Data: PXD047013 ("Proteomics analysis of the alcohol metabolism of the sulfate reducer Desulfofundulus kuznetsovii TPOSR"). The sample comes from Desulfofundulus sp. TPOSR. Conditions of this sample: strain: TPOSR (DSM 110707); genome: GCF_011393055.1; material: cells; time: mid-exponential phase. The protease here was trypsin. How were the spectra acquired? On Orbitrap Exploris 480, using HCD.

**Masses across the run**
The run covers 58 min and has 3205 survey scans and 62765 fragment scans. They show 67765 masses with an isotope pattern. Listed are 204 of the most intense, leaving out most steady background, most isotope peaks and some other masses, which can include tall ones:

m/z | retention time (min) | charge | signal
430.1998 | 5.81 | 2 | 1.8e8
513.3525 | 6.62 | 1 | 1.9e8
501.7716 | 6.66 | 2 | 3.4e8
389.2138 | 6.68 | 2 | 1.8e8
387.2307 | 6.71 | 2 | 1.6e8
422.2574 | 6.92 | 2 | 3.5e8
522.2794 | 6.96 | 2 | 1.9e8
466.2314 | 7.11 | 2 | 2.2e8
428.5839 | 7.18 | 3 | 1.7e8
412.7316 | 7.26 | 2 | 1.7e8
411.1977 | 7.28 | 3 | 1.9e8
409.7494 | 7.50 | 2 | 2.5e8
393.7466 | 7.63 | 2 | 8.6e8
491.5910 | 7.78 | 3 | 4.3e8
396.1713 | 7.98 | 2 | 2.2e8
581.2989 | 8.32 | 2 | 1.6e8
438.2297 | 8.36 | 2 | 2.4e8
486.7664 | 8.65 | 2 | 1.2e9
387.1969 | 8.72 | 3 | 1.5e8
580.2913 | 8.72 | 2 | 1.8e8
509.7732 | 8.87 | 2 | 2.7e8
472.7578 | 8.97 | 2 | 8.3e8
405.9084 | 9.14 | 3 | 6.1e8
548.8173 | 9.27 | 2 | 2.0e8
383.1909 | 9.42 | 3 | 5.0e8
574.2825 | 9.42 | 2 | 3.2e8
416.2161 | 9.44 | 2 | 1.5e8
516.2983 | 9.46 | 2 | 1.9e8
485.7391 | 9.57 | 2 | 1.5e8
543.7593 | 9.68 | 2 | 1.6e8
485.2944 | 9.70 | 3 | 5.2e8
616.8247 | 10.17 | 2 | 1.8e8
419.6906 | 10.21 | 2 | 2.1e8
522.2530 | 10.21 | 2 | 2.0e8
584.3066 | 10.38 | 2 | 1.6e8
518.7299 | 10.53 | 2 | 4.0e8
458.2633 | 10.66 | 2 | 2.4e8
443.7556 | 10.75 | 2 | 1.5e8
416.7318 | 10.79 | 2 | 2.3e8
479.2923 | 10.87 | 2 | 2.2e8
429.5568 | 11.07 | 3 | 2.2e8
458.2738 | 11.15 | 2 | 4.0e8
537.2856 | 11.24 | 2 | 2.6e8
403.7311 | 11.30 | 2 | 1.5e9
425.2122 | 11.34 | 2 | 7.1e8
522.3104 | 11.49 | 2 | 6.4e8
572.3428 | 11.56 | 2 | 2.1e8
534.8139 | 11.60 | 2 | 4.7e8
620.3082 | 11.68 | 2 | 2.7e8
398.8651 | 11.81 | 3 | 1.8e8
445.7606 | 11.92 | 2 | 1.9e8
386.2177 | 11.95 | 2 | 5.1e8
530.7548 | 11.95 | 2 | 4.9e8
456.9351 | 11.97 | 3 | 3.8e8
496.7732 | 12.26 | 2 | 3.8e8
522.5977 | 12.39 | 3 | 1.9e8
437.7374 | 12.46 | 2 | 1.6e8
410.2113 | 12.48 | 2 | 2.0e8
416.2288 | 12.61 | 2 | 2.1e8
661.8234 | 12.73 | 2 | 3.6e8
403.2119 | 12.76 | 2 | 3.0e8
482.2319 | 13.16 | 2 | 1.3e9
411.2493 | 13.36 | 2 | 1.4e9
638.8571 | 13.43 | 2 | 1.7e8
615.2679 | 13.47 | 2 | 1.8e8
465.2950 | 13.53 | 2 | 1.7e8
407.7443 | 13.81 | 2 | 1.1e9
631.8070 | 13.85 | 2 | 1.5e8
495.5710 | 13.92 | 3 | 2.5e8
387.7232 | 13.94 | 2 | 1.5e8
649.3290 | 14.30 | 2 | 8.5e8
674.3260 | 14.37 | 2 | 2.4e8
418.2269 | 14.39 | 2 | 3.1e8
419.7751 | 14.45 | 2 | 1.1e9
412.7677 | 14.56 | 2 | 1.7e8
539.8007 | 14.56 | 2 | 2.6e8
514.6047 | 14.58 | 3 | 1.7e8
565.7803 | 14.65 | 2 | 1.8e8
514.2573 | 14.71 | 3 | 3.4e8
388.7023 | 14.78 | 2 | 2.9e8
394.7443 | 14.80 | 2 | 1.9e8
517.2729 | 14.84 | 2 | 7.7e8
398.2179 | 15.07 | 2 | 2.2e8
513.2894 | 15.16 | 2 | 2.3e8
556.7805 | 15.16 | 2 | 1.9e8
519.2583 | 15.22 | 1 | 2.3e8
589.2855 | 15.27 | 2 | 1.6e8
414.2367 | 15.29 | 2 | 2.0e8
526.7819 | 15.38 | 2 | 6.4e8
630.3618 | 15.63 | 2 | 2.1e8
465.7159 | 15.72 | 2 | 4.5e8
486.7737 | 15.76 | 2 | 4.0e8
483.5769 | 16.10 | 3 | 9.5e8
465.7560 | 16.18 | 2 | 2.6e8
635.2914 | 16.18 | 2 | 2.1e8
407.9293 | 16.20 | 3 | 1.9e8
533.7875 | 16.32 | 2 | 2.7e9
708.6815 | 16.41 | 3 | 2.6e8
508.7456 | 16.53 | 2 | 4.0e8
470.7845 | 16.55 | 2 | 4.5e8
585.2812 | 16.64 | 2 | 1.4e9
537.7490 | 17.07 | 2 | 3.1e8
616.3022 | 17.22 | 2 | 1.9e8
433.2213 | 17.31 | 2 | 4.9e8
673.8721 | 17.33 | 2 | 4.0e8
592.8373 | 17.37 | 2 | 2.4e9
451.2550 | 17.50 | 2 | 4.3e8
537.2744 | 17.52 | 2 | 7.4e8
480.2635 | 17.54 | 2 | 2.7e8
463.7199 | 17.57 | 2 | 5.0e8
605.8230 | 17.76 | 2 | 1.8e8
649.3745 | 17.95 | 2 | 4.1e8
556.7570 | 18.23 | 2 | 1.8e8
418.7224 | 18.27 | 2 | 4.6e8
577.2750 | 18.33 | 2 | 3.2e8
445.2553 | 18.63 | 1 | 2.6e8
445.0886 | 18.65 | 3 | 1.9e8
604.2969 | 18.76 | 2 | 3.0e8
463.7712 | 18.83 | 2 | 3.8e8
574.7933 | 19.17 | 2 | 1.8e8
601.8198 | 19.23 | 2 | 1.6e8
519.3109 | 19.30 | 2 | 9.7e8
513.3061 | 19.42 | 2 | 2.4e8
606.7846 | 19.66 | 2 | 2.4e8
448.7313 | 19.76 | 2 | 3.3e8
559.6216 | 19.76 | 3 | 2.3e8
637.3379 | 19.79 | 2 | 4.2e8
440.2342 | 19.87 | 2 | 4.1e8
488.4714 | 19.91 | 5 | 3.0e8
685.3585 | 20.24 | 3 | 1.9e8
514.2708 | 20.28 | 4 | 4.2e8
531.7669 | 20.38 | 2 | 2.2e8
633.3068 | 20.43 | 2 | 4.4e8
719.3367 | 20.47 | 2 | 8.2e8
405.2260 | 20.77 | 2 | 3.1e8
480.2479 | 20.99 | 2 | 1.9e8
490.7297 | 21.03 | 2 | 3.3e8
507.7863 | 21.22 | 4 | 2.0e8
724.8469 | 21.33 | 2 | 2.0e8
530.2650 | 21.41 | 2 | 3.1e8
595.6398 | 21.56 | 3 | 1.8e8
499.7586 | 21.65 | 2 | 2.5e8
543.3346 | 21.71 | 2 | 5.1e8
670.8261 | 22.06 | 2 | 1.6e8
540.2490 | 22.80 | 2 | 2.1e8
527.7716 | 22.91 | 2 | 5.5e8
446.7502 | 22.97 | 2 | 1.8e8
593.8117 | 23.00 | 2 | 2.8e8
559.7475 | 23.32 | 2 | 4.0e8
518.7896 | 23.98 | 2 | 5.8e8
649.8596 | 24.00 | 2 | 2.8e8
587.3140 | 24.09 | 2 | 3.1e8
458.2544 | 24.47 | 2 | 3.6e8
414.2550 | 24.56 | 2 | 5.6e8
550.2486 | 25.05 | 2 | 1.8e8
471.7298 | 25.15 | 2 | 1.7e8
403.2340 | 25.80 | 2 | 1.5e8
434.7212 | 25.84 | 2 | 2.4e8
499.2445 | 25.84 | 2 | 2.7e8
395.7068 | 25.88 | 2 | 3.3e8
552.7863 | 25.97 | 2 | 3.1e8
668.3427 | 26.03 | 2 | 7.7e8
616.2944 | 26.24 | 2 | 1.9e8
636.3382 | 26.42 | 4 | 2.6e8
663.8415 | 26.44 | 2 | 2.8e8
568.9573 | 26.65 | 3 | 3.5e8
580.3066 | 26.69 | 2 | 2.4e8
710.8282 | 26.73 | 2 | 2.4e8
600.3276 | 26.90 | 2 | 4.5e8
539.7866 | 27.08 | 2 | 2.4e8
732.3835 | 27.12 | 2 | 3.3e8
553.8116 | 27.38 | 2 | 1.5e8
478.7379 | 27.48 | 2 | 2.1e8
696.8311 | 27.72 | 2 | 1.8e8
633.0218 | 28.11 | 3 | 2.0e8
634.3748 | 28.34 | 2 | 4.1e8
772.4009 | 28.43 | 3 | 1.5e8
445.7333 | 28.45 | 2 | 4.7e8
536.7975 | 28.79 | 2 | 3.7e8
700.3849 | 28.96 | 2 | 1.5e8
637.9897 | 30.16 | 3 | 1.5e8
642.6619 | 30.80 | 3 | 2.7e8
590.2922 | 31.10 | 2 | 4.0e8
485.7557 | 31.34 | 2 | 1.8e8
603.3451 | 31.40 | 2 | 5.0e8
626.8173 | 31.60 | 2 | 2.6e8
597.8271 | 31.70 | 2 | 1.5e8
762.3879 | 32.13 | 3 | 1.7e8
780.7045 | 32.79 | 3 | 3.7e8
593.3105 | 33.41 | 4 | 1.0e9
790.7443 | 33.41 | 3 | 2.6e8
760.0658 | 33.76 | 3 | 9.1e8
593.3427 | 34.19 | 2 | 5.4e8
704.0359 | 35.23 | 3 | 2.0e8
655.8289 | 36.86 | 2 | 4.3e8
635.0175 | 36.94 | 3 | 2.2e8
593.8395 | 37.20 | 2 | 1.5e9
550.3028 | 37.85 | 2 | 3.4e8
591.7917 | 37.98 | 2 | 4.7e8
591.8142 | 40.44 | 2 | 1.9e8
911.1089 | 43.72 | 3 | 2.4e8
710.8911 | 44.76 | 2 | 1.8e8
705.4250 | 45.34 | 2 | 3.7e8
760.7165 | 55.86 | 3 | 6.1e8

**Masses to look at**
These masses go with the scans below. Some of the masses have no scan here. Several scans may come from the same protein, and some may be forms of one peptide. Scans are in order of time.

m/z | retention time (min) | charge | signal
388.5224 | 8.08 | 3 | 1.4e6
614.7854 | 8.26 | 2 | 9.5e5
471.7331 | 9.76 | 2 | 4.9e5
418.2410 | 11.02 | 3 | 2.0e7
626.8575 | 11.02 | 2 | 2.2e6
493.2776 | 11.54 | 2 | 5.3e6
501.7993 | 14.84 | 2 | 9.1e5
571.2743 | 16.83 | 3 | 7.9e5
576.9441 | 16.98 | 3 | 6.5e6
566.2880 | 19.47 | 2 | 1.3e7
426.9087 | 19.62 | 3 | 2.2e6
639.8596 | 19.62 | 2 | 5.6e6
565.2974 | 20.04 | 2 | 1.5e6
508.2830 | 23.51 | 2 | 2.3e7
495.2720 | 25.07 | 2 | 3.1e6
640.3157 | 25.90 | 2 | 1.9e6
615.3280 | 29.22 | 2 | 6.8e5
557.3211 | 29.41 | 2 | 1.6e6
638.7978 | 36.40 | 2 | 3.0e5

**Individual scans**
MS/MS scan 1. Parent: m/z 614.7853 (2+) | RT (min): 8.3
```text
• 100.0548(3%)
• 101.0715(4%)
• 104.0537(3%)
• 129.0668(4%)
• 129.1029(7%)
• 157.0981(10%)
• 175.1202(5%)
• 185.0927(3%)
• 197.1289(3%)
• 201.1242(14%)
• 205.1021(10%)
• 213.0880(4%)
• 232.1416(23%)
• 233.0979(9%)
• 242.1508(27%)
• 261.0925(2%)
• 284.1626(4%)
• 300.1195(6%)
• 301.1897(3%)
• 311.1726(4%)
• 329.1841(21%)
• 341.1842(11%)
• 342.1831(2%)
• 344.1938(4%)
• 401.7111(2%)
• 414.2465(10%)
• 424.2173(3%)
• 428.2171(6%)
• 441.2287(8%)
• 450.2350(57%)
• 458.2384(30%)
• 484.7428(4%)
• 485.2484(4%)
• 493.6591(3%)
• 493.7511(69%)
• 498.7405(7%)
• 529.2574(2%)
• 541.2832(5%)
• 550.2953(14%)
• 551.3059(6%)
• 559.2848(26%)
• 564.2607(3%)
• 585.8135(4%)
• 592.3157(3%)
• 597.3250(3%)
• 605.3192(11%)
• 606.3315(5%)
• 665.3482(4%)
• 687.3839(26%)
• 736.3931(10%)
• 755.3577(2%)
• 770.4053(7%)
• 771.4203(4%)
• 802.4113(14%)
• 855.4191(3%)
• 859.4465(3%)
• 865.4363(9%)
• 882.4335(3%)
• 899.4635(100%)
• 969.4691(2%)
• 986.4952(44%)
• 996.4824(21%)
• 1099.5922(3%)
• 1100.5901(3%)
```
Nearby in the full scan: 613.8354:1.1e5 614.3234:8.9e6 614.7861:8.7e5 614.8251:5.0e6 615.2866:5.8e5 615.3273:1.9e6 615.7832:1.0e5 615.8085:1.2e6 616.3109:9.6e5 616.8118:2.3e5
Best candidate: TMMEANHPAAR - highly likely, 90%
Fragment assignments: immonium M = 104.0537; y1 = 175.1202; a2 = 205.1021; b2 = 233.0979; y4 = 414.2465; y8-H2O²⁺ = 424.2173; y9²⁺ = 498.7405; y5 = 551.3059; y10²⁺ = 564.2607; y6 = 665.3482; y7 = 736.3931; y8 = 865.4363; y9 = 996.4824

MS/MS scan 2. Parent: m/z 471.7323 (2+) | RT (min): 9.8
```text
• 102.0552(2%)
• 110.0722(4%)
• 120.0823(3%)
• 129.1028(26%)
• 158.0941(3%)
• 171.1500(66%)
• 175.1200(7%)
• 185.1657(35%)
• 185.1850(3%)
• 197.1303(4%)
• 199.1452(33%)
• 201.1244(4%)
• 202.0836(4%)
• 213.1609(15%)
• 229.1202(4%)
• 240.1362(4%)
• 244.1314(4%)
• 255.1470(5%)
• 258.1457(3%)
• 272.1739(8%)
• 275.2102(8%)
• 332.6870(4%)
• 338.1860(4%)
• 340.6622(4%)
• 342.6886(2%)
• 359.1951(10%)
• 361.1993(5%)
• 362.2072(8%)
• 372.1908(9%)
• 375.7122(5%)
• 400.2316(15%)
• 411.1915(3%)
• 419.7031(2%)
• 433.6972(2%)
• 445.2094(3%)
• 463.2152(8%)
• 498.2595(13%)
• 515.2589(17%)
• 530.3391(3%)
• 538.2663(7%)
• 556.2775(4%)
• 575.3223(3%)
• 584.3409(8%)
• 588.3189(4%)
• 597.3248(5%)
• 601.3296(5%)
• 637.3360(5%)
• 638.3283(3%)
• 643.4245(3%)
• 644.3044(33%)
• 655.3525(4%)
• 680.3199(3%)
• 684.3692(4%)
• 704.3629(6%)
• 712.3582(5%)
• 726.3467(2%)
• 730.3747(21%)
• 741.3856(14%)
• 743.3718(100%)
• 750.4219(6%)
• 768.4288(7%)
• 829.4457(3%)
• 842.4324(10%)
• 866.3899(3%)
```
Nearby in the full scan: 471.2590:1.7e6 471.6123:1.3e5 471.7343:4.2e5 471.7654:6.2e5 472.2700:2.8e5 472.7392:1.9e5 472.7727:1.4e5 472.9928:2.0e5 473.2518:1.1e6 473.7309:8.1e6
Best candidate: SNGSVHWR - highly likely, 90%
Fragment assignments: immonium H = 110.0722; y1-NH3 = 158.0941; y1 = 175.1200; b2 = 202.0836; y5²⁺ = 342.6886; y2 = 361.1993; y7-NH3²⁺ = 419.7031; b5 = 445.2094; precursor-NH3²⁺ = 463.2152; y3 = 498.2595; y4 = 597.3248; y5 = 684.3692; y6 = 741.3856

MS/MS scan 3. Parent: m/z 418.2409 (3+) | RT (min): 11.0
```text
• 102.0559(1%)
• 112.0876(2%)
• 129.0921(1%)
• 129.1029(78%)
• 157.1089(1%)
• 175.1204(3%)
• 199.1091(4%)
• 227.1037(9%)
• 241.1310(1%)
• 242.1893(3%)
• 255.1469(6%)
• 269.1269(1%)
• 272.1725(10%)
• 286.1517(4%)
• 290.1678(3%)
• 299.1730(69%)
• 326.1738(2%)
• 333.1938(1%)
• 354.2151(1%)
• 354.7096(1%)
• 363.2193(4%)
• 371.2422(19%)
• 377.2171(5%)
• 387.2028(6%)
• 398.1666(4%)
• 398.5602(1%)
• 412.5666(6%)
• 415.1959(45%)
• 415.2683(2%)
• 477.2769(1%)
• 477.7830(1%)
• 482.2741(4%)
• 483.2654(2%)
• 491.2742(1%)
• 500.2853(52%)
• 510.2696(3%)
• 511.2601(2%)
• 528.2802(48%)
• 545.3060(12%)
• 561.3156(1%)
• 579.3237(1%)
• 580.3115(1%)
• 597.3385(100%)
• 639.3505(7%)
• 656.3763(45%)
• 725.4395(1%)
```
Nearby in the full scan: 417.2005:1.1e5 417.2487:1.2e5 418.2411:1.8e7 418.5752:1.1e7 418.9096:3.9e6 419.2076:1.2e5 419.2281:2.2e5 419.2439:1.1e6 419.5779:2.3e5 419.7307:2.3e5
Best candidate: REELKPEVPR - almost certain, 99%
Fragment assignments: immonium E = 102.0559; immonium R-NH3 = 112.0876; y1-H2O = 157.1089; y1 = 175.1204; internal PE-CO = 199.1091; internal PE = 227.1037; internal LK = 242.1893; y2-NH3 = 255.1469; b2-NH3 = 269.1269; y2 = 272.1725; b2 = 286.1517; y5-H2O²⁺ = 290.1678; y5²⁺ = 299.1730; internal PEV = 326.1738; y3-NH3 = 354.2151; y6-NH3²⁺ = 354.7096; y6²⁺ = 363.2193; y3 = 371.2422; b6²⁺ = 377.2171; a3 = 387.2028; b3-NH3 = 398.1666; precursor-NH3³⁺ = 412.5666; b3 = 415.1959; y4-H2O = 482.2741; b8²⁺ = 491.2742; y4 = 500.2853; b4-H2O = 510.2696; b4 = 528.2802; y5-H2O = 579.3237; y5-NH3 = 580.3115; y5 = 597.3385; b5-NH3 = 639.3505; b5 = 656.3763; y6 = 725.4395

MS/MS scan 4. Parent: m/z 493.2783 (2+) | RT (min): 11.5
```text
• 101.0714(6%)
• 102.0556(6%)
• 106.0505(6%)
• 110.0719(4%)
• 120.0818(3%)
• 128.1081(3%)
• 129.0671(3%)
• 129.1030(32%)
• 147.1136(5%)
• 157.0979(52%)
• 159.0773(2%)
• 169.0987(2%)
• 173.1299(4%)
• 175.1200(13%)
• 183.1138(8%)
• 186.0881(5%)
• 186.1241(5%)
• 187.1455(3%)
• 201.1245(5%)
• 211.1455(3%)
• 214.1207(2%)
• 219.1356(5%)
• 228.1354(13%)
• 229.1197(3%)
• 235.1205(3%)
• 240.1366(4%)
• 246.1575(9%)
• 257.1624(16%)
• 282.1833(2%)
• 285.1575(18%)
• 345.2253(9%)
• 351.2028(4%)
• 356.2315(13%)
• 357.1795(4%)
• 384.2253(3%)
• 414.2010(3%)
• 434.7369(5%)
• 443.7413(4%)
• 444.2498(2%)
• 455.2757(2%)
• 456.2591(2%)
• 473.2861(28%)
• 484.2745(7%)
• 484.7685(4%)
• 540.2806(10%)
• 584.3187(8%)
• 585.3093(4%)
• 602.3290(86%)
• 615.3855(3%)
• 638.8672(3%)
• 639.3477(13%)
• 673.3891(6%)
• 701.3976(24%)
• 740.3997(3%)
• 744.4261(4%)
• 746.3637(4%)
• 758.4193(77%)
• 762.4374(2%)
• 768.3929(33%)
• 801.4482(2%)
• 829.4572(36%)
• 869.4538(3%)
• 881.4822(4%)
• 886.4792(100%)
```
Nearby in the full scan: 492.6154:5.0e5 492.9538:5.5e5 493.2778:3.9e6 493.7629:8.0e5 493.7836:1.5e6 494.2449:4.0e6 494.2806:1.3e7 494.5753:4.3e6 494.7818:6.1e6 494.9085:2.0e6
Best candidate: VGAGVEQVAR - almost certain, 99%
Fragment assignments: immonium Q = 101.0714; immonium E = 102.0556; internal GA = 129.0671; a2 = 129.1030; b2 = 157.0979; y1 = 175.1200; internal GAG = 186.0881; internal VE-CO = 201.1245; b3 = 228.1354; internal VE = 229.1197; y2 = 246.1575; a4 = 257.1624; b4 = 285.1575; y3 = 345.2253; y6²⁺ = 351.2028; a5 = 356.2315; internal VEQ = 357.1795; b5 = 384.2253; internal GVEQ = 414.2010; y9-H2O²⁺ = 434.7369; y9²⁺ = 443.7413; y4-H2O = 455.2757; y4-NH3 = 456.2591; y4 = 473.2861; precursor-H2O²⁺ = 484.2745; precursor-NH3²⁺ = 484.7685; y5-H2O = 584.3187; y5 = 602.3290; y6 = 701.3976; b8 = 740.3997; y7 = 758.4193; y8 = 829.4572; y9-NH3 = 869.4538; y9 = 886.4792

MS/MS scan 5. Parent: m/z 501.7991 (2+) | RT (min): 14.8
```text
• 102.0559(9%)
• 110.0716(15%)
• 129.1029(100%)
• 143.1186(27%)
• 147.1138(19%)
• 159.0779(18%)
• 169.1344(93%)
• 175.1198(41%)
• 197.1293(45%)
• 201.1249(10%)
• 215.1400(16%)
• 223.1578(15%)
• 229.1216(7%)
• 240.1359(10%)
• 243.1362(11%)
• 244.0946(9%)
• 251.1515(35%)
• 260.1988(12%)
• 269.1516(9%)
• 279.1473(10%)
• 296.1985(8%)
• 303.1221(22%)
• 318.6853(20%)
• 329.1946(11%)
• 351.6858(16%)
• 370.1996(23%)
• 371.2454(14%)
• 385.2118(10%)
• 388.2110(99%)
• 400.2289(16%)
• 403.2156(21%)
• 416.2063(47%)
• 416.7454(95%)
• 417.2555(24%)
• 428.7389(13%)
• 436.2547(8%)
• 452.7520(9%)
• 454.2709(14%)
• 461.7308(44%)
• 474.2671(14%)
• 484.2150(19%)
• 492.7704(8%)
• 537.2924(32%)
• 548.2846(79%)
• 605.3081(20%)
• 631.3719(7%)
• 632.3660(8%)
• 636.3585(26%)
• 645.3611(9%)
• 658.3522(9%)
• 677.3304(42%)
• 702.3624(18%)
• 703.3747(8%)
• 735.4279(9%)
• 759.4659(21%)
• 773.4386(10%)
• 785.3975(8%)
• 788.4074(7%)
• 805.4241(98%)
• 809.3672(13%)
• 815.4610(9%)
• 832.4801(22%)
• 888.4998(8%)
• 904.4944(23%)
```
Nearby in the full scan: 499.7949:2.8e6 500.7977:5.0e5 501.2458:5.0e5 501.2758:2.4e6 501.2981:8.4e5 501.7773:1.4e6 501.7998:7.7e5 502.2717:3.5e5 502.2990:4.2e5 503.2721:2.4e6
Best candidate: GIPVVHAPGR - almost certain, 99%
Fragment assignments: immonium H = 110.0716; a2 = 143.1186; y1 = 175.1198; y5²⁺ = 269.1516; internal PVV = 296.1985; y6²⁺ = 318.6853; y3 = 329.1946; y4 = 400.2289; y8²⁺ = 416.7454; y5 = 537.2924; y6 = 636.3585; y7 = 735.4279; y8-NH3 = 815.4610; y8 = 832.4801

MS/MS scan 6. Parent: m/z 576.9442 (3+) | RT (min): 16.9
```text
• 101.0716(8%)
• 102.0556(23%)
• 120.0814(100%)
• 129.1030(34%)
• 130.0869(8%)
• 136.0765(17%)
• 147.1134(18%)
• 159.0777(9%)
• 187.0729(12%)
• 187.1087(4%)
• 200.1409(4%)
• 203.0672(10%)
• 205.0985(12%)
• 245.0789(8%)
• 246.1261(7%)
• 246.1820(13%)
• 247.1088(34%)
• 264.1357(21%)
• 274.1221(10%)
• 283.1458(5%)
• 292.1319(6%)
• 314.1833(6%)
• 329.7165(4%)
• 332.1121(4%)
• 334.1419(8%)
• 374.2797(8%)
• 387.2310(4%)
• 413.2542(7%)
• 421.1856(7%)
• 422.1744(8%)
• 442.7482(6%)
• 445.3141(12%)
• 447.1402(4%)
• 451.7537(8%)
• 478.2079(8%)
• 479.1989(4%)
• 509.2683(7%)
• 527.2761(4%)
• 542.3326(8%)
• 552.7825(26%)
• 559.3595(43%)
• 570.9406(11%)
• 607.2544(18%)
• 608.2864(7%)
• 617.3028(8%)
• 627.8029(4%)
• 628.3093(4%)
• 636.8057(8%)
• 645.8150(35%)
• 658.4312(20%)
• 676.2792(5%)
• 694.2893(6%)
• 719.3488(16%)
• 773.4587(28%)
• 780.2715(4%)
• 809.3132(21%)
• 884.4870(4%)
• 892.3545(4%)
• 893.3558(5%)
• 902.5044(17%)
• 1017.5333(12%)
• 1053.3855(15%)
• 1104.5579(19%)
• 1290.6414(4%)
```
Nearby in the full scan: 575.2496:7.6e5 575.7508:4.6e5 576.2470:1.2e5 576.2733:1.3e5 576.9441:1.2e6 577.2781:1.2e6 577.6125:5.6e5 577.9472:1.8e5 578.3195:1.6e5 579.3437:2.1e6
Best candidate: QYFGESDEDVNAKVK - almost certain, 99%
Fragment assignments: a1 = 101.0716; immonium E = 102.0556; immonium F = 120.0814; y1-H2O = 129.1030; y1-NH3 = 130.0869; immonium Y = 136.0765; y1 = 147.1134; internal GE-CO = 159.0777; internal GE = 187.0729; internal AK = 200.1409; internal SD = 203.0672; internal FG = 205.0985; internal DE = 245.0789; y2 = 246.1820; a2 = 264.1357; b2-H2O = 274.1221; b2 = 292.1319; internal NAK = 314.1833; y6²⁺ = 329.7165; internal ESD = 332.1121; internal FGE = 334.1419; y3 = 374.2797; y7²⁺ = 387.2310; internal VNAK = 413.2542; b3-H2O = 421.1856; b3-NH3 = 422.1744; y8-H2O²⁺ = 442.7482; y4 = 445.3141; internal SDED = 447.1402; y8²⁺ = 451.7537; b4-H2O = 478.2079; b4-NH3 = 479.1989; y9²⁺ = 509.2683; y5-NH3 = 542.3326; y10²⁺ = 552.7825; y5 = 559.3595; precursor-H2O³⁺ = 570.9406; b5-H2O = 607.2544; y11²⁺ = 617.3028; y12-H2O²⁺ = 636.8057; y12²⁺ = 645.8150; y6 = 658.4312; b6-H2O = 694.2893; y13²⁺ = 719.3488; y7 = 773.4587; b7-H2O = 809.3132; y8-H2O = 884.4870; y8 = 902.5044; y9 = 1017.5333; b9-H2O = 1053.3855; y10 = 1104.5579; y12 = 1290.6414

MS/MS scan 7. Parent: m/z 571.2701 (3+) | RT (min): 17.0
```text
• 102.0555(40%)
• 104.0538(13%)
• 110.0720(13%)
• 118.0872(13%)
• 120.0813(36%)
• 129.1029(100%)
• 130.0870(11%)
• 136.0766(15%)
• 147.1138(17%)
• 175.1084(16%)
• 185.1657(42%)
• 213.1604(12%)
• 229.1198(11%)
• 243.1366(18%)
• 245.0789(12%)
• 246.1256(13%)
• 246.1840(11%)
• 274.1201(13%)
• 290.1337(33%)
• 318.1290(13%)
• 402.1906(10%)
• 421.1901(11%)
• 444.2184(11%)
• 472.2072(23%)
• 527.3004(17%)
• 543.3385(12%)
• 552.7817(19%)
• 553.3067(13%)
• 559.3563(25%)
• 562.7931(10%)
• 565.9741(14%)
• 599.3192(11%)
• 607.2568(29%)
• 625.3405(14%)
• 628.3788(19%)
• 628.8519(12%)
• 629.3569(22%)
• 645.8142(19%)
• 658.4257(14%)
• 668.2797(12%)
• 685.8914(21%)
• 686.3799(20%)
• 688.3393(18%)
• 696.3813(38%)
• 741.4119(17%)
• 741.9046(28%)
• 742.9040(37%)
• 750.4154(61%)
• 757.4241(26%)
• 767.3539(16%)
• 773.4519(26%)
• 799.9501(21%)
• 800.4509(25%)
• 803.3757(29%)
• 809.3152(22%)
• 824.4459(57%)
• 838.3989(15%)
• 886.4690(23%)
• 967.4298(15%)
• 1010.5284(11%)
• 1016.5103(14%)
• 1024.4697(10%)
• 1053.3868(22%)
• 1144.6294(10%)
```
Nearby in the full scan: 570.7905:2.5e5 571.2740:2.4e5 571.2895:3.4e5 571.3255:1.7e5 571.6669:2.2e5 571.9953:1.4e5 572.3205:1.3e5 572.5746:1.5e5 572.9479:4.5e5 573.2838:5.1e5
Relative to scan 6, the neutral mass is about 17.02 Da lighter. Shared peaks include scan 6's y1, y2, y5, y6, y7, y10²⁺ and y12²⁺.
Best candidate: (-17.03)-QYFGESDEDVNAKVK - highly likely, 90%
Fragment assignments: immonium E = 102.0555; immonium F = 120.0813; y1-H2O = 129.1029; y1-NH3 = 130.0870; immonium Y = 136.0766; y1 = 147.1138; y2 = 246.1840; y10²⁺ = 552.7817; y5 = 559.3563; y12²⁺ = 645.8142; y6 = 658.4257; y7 = 773.4519

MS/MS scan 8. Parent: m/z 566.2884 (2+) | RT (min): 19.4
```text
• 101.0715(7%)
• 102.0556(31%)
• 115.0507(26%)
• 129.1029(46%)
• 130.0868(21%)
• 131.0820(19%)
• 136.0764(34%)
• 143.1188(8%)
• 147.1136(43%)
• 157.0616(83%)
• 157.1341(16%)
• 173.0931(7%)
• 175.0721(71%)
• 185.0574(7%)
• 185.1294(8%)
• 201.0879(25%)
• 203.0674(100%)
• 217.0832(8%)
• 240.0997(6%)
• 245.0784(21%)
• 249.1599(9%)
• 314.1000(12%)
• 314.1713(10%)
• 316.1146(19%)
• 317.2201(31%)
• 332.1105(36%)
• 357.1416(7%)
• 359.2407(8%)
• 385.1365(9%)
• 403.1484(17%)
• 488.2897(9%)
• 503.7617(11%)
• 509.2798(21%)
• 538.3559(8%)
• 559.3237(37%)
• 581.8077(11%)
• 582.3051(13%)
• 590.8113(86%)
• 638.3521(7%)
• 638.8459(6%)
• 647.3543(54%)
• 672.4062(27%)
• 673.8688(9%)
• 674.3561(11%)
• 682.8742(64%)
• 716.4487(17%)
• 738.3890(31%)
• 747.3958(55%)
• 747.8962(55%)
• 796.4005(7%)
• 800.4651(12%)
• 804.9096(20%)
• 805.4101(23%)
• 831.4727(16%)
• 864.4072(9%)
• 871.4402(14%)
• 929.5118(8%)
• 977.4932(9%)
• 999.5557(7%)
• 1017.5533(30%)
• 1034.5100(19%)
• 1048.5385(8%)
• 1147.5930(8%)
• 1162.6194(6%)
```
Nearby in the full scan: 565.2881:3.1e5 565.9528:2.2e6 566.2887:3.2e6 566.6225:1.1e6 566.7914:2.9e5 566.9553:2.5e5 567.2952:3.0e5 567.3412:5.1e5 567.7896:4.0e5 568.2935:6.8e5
Best candidate: SDEQLAEIAR - almost certain, 99%
Fragment assignments: immonium Q = 101.0715; immonium E = 102.0556; a2 = 175.0721; b2-H2O = 185.0574; b2 = 203.0674; b3-H2O = 314.1000; internal LAE = 314.1713; b3 = 332.1105; y3 = 359.2407; y4 = 488.2897; y5 = 559.3237; y6 = 672.4062; y7 = 800.4651; y8 = 929.5118

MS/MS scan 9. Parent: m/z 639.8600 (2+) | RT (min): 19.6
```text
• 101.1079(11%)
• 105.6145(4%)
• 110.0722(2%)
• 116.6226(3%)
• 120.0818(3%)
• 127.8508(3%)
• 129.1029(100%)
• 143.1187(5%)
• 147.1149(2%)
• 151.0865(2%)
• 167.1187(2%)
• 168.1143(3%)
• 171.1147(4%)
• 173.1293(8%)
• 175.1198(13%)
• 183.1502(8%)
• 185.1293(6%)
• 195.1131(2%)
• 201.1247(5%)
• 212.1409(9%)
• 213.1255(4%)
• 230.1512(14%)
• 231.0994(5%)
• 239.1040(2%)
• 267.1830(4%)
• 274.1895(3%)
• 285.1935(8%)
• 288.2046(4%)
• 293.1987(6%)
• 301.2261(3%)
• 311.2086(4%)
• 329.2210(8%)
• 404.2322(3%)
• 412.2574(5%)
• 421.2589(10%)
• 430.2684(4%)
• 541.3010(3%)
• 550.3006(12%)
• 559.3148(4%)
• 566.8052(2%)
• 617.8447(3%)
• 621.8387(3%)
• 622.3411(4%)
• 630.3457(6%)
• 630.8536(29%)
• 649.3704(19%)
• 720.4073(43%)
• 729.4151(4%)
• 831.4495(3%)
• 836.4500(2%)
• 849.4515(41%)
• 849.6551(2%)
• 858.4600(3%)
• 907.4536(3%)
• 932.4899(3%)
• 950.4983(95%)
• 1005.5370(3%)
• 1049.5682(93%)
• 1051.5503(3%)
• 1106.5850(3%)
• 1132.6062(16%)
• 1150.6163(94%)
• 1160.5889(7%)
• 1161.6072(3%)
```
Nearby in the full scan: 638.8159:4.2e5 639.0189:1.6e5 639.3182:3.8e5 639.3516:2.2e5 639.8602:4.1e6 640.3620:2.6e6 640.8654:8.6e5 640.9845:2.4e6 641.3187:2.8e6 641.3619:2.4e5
Best candidate: KTVTEAVEFVR - almost certain, 99%
Fragment assignments: a1 = 101.1079; immonium F = 120.0818; internal AV-CO = 143.1187; internal AV = 171.1147; internal TV-CO = 173.1293; y1 = 175.1198; internal TV = 201.1247; b2-H2O = 212.1409; b2-NH3 = 213.1255; b2 = 230.1512; internal TE = 231.0994; y2 = 274.1895; a3 = 301.2261; b3-H2O = 311.2086; b3 = 329.2210; y3-NH3 = 404.2322; b4-H2O = 412.2574; y3 = 421.2589; b4 = 430.2684; b5-H2O = 541.3010; y4 = 550.3006; b5 = 559.3148; y10-H2O²⁺ = 566.8052; b6 = 630.3457; precursor-H2O²⁺ = 630.8536; y5 = 649.3704; y6 = 720.4073; b7 = 729.4151; y7 = 849.4515; b8 = 858.4600; y8-H2O = 932.4899; y8 = 950.4983; b9 = 1005.5370; y9 = 1049.5682; y10-H2O = 1132.6062; y10 = 1150.6163

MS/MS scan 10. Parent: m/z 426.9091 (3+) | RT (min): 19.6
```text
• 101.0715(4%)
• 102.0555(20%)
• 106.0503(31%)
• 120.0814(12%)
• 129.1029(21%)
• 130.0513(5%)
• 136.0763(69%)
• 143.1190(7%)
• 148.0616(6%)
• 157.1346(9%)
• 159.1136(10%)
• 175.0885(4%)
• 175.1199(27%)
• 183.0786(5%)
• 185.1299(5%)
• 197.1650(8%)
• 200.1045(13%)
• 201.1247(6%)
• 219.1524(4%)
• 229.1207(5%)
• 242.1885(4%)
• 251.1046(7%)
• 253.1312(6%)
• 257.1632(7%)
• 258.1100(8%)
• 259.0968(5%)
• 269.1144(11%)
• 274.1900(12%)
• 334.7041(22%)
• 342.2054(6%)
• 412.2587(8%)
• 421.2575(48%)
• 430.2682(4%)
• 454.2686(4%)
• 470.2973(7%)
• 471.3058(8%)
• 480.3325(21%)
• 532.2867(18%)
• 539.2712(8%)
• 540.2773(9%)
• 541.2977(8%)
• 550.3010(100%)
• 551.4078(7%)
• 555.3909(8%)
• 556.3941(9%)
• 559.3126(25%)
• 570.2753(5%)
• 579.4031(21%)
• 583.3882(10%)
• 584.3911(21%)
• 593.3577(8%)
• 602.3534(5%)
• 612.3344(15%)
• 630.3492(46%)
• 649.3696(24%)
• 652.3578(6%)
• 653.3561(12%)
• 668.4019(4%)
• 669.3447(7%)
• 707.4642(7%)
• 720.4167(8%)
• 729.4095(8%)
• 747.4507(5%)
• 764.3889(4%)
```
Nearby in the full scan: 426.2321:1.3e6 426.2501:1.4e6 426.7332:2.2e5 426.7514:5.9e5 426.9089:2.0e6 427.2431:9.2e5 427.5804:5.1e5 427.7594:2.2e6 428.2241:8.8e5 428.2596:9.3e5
Same neutral mass as scan 9, in a different charge state and at about the same time. The peaks in common include scan 9's b4, b5, b6, y1, y2, y3, y4 and y5.
Best candidate: KTVTEAVEFVR - almost certain, 99%
Fragment assignments: immonium E = 102.0555; immonium F = 120.0814; y1 = 175.1199; internal TV = 201.1247; internal VE = 229.1207; y2-NH3 = 257.1632; y2 = 274.1900; b4-H2O = 412.2587; y3 = 421.2575; b4 = 430.2682; y4-H2O = 532.2867; b5-H2O = 541.2977; y4 = 550.3010; b5 = 559.3126; a6 = 602.3534; b6-H2O = 612.3344; b6 = 630.3492; y5 = 649.3696

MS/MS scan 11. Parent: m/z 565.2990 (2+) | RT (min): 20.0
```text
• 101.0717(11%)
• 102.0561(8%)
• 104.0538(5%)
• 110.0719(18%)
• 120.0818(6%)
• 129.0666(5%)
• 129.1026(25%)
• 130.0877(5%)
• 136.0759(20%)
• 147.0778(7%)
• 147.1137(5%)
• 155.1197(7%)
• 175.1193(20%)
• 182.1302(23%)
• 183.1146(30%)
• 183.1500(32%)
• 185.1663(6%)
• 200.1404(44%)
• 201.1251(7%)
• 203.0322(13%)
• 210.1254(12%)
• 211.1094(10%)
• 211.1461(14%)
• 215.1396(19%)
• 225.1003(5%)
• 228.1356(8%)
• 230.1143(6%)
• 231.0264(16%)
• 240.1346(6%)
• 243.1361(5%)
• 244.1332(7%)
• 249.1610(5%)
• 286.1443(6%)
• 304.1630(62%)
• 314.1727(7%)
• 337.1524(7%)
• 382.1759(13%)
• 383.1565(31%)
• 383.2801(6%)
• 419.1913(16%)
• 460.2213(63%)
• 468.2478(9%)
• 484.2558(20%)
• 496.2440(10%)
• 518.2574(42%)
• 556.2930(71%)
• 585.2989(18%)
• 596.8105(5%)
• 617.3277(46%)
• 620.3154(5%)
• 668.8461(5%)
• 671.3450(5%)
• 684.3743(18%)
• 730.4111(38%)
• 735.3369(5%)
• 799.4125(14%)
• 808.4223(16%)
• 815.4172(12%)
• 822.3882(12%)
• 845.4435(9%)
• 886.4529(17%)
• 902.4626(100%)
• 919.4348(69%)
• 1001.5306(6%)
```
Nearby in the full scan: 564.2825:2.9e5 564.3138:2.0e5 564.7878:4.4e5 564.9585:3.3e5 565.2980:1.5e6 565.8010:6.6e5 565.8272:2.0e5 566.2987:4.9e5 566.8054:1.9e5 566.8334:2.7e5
Best candidate: QVGDLVVDER - almost certain, 99%
Fragment assignments: a1 = 101.0717; immonium E = 102.0561; y1 = 175.1193; a2 = 200.1404; b2-H2O = 210.1254; b2-NH3 = 211.1094; b2 = 228.1356; y2 = 304.1630; internal VVD = 314.1727; b4-H2O = 382.1759; b4-NH3 = 383.1565; y3 = 419.1913; b5-NH3 = 496.2440; y4 = 518.2574; precursor-H2O²⁺ = 556.2930; y5 = 617.3277; y6 = 730.4111; b8-H2O = 808.4223; y7 = 845.4435; y8 = 902.4626; y9 = 1001.5306

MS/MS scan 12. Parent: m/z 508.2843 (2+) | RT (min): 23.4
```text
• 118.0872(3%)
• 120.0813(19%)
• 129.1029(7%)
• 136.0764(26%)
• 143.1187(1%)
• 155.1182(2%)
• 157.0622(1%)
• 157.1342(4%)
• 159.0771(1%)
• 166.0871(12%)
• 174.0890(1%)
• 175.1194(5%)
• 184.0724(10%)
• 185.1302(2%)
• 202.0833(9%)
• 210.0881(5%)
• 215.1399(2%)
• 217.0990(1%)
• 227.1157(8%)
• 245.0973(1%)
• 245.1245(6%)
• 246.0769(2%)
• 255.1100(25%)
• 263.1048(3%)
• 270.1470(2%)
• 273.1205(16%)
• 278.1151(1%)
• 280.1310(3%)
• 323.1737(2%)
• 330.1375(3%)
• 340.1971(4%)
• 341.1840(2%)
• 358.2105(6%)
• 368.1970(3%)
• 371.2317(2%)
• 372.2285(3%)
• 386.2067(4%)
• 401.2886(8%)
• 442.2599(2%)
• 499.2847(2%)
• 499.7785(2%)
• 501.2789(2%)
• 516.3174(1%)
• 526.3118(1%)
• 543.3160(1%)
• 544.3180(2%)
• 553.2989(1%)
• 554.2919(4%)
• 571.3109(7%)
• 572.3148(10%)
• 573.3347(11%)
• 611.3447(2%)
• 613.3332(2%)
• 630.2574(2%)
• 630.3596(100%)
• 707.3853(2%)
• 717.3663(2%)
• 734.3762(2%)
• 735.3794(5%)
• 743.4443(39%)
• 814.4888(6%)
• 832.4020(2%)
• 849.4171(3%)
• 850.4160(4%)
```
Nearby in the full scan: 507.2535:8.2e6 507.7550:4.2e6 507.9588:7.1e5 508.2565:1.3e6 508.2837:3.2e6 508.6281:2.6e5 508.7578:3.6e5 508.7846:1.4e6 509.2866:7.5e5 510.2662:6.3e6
Best candidate: GGSAIGGDLLR - almost certain, 99%
Fragment assignments: internal AI-CO = 157.1342; internal SA = 159.0771; a3 = 174.0890; y1 = 175.1194; b3-H2O = 184.0724; internal AI = 185.1302; b3 = 202.0833; a4 = 245.1245; b4-H2O = 255.1100; b4 = 273.1205; a5 = 358.2105; b5-H2O = 368.1970; y7²⁺ = 372.2285; b5 = 386.2067; y3 = 401.2886; y9-H2O²⁺ = 442.2599; y4 = 516.3174; y5 = 573.3347; y6-NH3 = 613.3332; y6 = 630.3596; y7 = 743.4443; y8 = 814.4888

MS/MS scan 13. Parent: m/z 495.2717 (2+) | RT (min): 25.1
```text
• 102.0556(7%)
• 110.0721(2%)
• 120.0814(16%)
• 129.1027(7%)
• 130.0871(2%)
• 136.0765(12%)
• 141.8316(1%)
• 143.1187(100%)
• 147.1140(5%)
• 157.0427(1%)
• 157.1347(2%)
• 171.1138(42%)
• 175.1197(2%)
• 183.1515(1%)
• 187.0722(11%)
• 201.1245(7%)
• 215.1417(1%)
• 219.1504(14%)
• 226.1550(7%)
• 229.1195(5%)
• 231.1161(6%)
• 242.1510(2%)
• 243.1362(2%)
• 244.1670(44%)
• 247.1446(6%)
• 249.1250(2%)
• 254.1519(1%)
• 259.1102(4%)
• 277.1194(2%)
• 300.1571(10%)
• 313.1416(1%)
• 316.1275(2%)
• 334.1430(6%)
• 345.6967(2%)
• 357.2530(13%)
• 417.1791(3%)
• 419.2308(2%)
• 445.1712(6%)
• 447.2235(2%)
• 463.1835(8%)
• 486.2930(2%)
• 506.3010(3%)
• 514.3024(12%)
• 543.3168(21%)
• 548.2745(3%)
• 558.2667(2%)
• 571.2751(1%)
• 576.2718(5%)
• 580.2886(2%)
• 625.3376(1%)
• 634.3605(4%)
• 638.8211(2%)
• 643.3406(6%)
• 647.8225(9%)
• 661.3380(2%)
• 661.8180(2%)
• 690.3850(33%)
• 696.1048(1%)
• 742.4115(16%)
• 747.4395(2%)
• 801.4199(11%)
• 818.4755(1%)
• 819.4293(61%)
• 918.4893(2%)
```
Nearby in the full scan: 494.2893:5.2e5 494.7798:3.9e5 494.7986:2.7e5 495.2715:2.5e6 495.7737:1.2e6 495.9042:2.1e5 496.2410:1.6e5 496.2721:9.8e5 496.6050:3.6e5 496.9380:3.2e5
Best candidate: AVEFGELPK - almost certain, 99%
Fragment assignments: immonium E = 102.0556; immonium F = 120.0814; y1-H2O = 129.1027; y1-NH3 = 130.0871; a2 = 143.1187; y1 = 147.1140; b2 = 171.1138; internal GE = 187.0722; internal VE-CO = 201.1245; internal EL-CO = 215.1417; y2-H2O = 226.1550; internal VE = 229.1195; internal EL = 243.1362; y2 = 244.1670; internal EF-CO = 249.1250; internal EF-H2O = 259.1102; internal EF = 277.1194; b3 = 300.1571; internal EFG = 334.1430; y6²⁺ = 345.6967; y3 = 357.2530; a4 = 419.2308; b4 = 447.2235; internal EFGE = 463.1835; y4 = 486.2930; y5 = 543.3168; y6 = 690.3850; y7-H2O = 801.4199; y7 = 819.4293

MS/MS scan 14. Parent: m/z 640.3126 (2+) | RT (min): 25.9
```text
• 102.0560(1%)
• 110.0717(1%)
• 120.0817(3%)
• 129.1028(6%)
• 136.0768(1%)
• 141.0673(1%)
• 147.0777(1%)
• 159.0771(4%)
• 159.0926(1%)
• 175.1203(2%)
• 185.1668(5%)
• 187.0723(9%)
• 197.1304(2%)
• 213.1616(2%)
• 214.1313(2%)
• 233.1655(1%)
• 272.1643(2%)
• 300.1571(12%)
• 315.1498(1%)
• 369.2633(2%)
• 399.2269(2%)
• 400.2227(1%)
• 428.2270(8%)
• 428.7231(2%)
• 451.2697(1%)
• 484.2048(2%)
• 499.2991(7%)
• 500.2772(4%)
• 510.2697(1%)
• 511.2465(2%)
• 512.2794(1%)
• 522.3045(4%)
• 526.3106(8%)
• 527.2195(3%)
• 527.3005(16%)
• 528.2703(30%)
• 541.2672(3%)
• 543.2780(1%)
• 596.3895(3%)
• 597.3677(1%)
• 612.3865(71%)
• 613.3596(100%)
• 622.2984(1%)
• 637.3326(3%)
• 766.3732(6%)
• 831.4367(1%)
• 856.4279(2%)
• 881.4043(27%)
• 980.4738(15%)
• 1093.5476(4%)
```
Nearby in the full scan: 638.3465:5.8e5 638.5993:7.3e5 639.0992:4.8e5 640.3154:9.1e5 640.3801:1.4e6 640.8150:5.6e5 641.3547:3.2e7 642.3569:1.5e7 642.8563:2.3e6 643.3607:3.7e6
Best candidate: GELVDEDALYR - almost certain, 99%
Fragment assignments: immonium E = 102.0560; immonium Y = 136.0768; a2 = 159.0771; y1 = 175.1203; b2 = 187.0723; a3 = 272.1643; b3 = 300.1571; b4 = 399.2269; y3 = 451.2697; y4 = 522.3045; y5 = 637.3326; y6 = 766.3732; y7 = 881.4043; y8 = 980.4738; y9 = 1093.5476

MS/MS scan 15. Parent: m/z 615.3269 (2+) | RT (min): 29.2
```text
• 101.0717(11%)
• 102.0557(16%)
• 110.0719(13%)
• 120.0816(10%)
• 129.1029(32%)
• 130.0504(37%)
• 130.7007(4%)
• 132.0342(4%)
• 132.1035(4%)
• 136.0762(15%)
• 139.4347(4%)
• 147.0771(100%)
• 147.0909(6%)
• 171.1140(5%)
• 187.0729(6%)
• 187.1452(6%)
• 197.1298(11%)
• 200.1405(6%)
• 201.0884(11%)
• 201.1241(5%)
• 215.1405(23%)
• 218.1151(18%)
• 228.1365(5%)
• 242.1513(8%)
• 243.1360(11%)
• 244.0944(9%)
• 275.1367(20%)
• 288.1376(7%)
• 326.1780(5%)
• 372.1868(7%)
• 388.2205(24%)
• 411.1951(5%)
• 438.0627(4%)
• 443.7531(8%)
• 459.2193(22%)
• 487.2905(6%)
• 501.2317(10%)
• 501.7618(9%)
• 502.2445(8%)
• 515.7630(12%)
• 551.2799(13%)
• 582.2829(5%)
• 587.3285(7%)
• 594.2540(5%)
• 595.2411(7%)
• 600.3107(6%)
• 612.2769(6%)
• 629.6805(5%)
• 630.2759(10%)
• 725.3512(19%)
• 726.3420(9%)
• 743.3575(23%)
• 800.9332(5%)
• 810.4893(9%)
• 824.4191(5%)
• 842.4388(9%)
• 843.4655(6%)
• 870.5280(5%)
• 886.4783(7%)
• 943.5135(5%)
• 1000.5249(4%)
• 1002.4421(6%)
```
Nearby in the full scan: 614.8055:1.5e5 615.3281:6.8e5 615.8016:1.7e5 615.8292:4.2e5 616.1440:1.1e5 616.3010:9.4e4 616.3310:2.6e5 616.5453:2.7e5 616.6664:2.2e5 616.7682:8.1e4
Best candidate: ELEGSNIVLGAQ - almost certain, 99%
Fragment assignments: immonium Q = 101.0717; a1 = 102.0557; y1-NH3 = 130.0504; y1 = 147.0771; internal LG = 171.1140; internal EG = 187.0729; internal NI-CO = 200.1405; y2-NH3 = 201.0884; a2 = 215.1405; y2 = 218.1151; internal NI = 228.1365; internal LGA = 242.1513; b2 = 243.1360; y3 = 275.1367; y4 = 388.2205; b4-H2O = 411.1951; y5 = 487.2905; b6 = 630.2759; b7-H2O = 725.3512; b7-NH3 = 726.3420; b7 = 743.3575; b8-H2O = 824.4191; b8 = 842.4388

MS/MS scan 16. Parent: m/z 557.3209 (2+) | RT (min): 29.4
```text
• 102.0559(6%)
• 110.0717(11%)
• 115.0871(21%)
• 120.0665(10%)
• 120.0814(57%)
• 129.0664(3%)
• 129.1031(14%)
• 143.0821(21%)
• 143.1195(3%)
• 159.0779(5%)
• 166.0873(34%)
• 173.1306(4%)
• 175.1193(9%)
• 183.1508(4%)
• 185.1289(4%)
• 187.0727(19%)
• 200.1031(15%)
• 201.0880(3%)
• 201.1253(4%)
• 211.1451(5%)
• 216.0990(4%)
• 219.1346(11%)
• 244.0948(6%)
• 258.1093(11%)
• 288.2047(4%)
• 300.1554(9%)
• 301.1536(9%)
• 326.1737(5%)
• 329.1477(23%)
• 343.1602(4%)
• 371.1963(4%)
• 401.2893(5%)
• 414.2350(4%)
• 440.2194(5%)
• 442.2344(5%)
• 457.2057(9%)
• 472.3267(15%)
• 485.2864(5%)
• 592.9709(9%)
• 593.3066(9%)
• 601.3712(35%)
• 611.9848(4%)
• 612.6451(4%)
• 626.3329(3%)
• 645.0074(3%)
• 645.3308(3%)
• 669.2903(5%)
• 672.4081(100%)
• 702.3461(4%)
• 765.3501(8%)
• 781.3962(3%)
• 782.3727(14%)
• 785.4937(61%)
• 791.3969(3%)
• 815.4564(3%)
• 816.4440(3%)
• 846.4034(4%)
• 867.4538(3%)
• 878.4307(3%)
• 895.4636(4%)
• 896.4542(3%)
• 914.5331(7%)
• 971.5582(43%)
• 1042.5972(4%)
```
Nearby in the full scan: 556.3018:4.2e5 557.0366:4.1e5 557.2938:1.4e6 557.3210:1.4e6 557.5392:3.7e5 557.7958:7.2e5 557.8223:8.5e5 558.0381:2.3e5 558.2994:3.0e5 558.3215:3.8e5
Best candidate: AAGEIAEAILR - almost certain, 99%
Fragment assignments: immonium E = 102.0559; a2 = 115.0871; internal AG = 129.0664; b2 = 143.0821; internal GE-CO = 159.0779; y1 = 175.1193; internal IA = 185.1289; internal GE = 187.0727; b3 = 200.1031; internal AE = 201.0880; internal AGE = 258.1093; y2 = 288.2047; internal GEI = 300.1554; a4 = 301.1536; b4 = 329.1477; internal AGEI = 371.1963; y3 = 401.2893; a5 = 414.2350; b5 = 442.2344; y4 = 472.3267; y5 = 601.3712; y6 = 672.4081; y7 = 785.4937; y8 = 914.5331; y9 = 971.5582; y10 = 1042.5972

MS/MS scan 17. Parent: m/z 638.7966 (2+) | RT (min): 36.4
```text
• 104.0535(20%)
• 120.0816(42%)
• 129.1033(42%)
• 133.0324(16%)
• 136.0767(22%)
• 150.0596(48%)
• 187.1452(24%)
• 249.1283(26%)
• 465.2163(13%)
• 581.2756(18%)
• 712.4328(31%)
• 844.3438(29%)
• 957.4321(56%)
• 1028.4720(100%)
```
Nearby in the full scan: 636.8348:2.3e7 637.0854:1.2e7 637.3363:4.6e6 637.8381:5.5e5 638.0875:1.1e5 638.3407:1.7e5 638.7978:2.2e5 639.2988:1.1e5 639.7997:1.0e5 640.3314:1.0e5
Best candidate: GGWFHSGDLAVM - highly likely, 90%
Fragment assignments: immonium M = 104.0535; immonium F = 120.0816; y1 = 150.0596; y2 = 249.1283; b8 = 844.3438; b9 = 957.4321; b10 = 1028.4720

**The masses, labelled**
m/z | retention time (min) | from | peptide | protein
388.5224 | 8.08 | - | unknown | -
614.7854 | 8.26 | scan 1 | TMMEANHPAAR | Chaperonin GroEL (HSP60 family) (A0A1M6AB89)
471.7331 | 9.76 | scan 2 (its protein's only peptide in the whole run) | SNGSVHWR | nitrite reductase (cytochrome; ammonia-forming) (A0A6N7IW88) (rests on one peptide)
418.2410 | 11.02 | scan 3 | REELKPEVPR | Bifunctional phosphoglucose/phosphomannose isomerase (A0A1M6C3N7)
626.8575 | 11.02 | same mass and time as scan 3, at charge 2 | REELKPEVPR | Bifunctional phosphoglucose/phosphomannose isomerase (A0A1M6C3N7)
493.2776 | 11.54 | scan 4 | VGAGVEQVAR | Chaperonin GroEL (HSP60 family) (A0A1M6AB89)
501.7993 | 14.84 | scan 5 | GIPVVHAPGR | D-3-phosphoglycerate dehydrogenase (A0A1M6G6Z9)
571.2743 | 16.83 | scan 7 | (-17.03)-QYFGESDEDVNAKVK | tpiA
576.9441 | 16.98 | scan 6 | QYFGESDEDVNAKVK | tpiA
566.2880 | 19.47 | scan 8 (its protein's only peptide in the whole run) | SDEQLAEIAR | CRP/FNR family transcriptional regulator, anaerobic regulatory protein (A0A1M6EYD7) (rests on one peptide)
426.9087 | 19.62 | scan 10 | KTVTEAVEFVR | tpiA
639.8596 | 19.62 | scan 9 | KTVTEAVEFVR | tpiA
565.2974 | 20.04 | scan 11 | QVGDLVVDER | Putative pyruvate formate lyase activating enzyme (A0A1M6IJB3)
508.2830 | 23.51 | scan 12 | GGSAIGGDLLR | Bifunctional phosphoglucose/phosphomannose isomerase (A0A1M6C3N7)
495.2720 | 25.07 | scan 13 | AVEFGELPK | Fatty-acyl-CoA synthase (A0A1M6K6N0)
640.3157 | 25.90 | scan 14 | GELVDEDALYR | D-3-phosphoglycerate dehydrogenase (A0A1M6G6Z9)
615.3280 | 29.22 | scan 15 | ELEGSNIVLGAQ | tpiA
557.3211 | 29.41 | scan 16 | AAGEIAEAILR | Chaperonin GroEL (HSP60 family) (A0A1M6AB89)
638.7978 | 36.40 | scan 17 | GGWFHSGDLAVM | Fatty-acyl-CoA synthase (A0A1M6K6N0)

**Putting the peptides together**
- Scans 1, 4 and 16: 3 peptides of Chaperonin GroEL (HSP60 family) (SAMN02745219_00085, A0A1M6AB89, Desulfofundulus thermosubterraneus). These scans cover residues 65-75, 103-112 and 491-501 of its 522 residues.
- Scans 3 and 12: 2 peptides of Bifunctional phosphoglucose/phosphomannose isomerase (SAMN02745219_00584, A0A1M6C3N7, Desulfofundulus thermosubterraneus). These scans cover residues 56-66 and 189-198 of its 353 residues.
- Scans 5 and 14: 2 peptides of D-3-phosphoglycerate dehydrogenase (SAMN02745219_01654, A0A1M6G6Z9, Desulfofundulus thermosubterraneus). These scans cover residues 113-122 and 264-274 of its 348 residues.
- Scans 6, 7, 9, 10 and 15: 3 peptides of Triosephosphate isomerase (tpiA, A0A1M6C4Q7, Desulfofundulus thermosubterraneus). These scans cover residues 14-24, 53-64 and 100-114 of its 253 residues.
- Scans 13 and 17: 2 peptides of Fatty-acyl-CoA synthase (SAMN02745219_02795, A0A1M6K6N0, Desulfofundulus thermosubterraneus). These scans cover residues 405-416 and 504-512 of its 536 residues.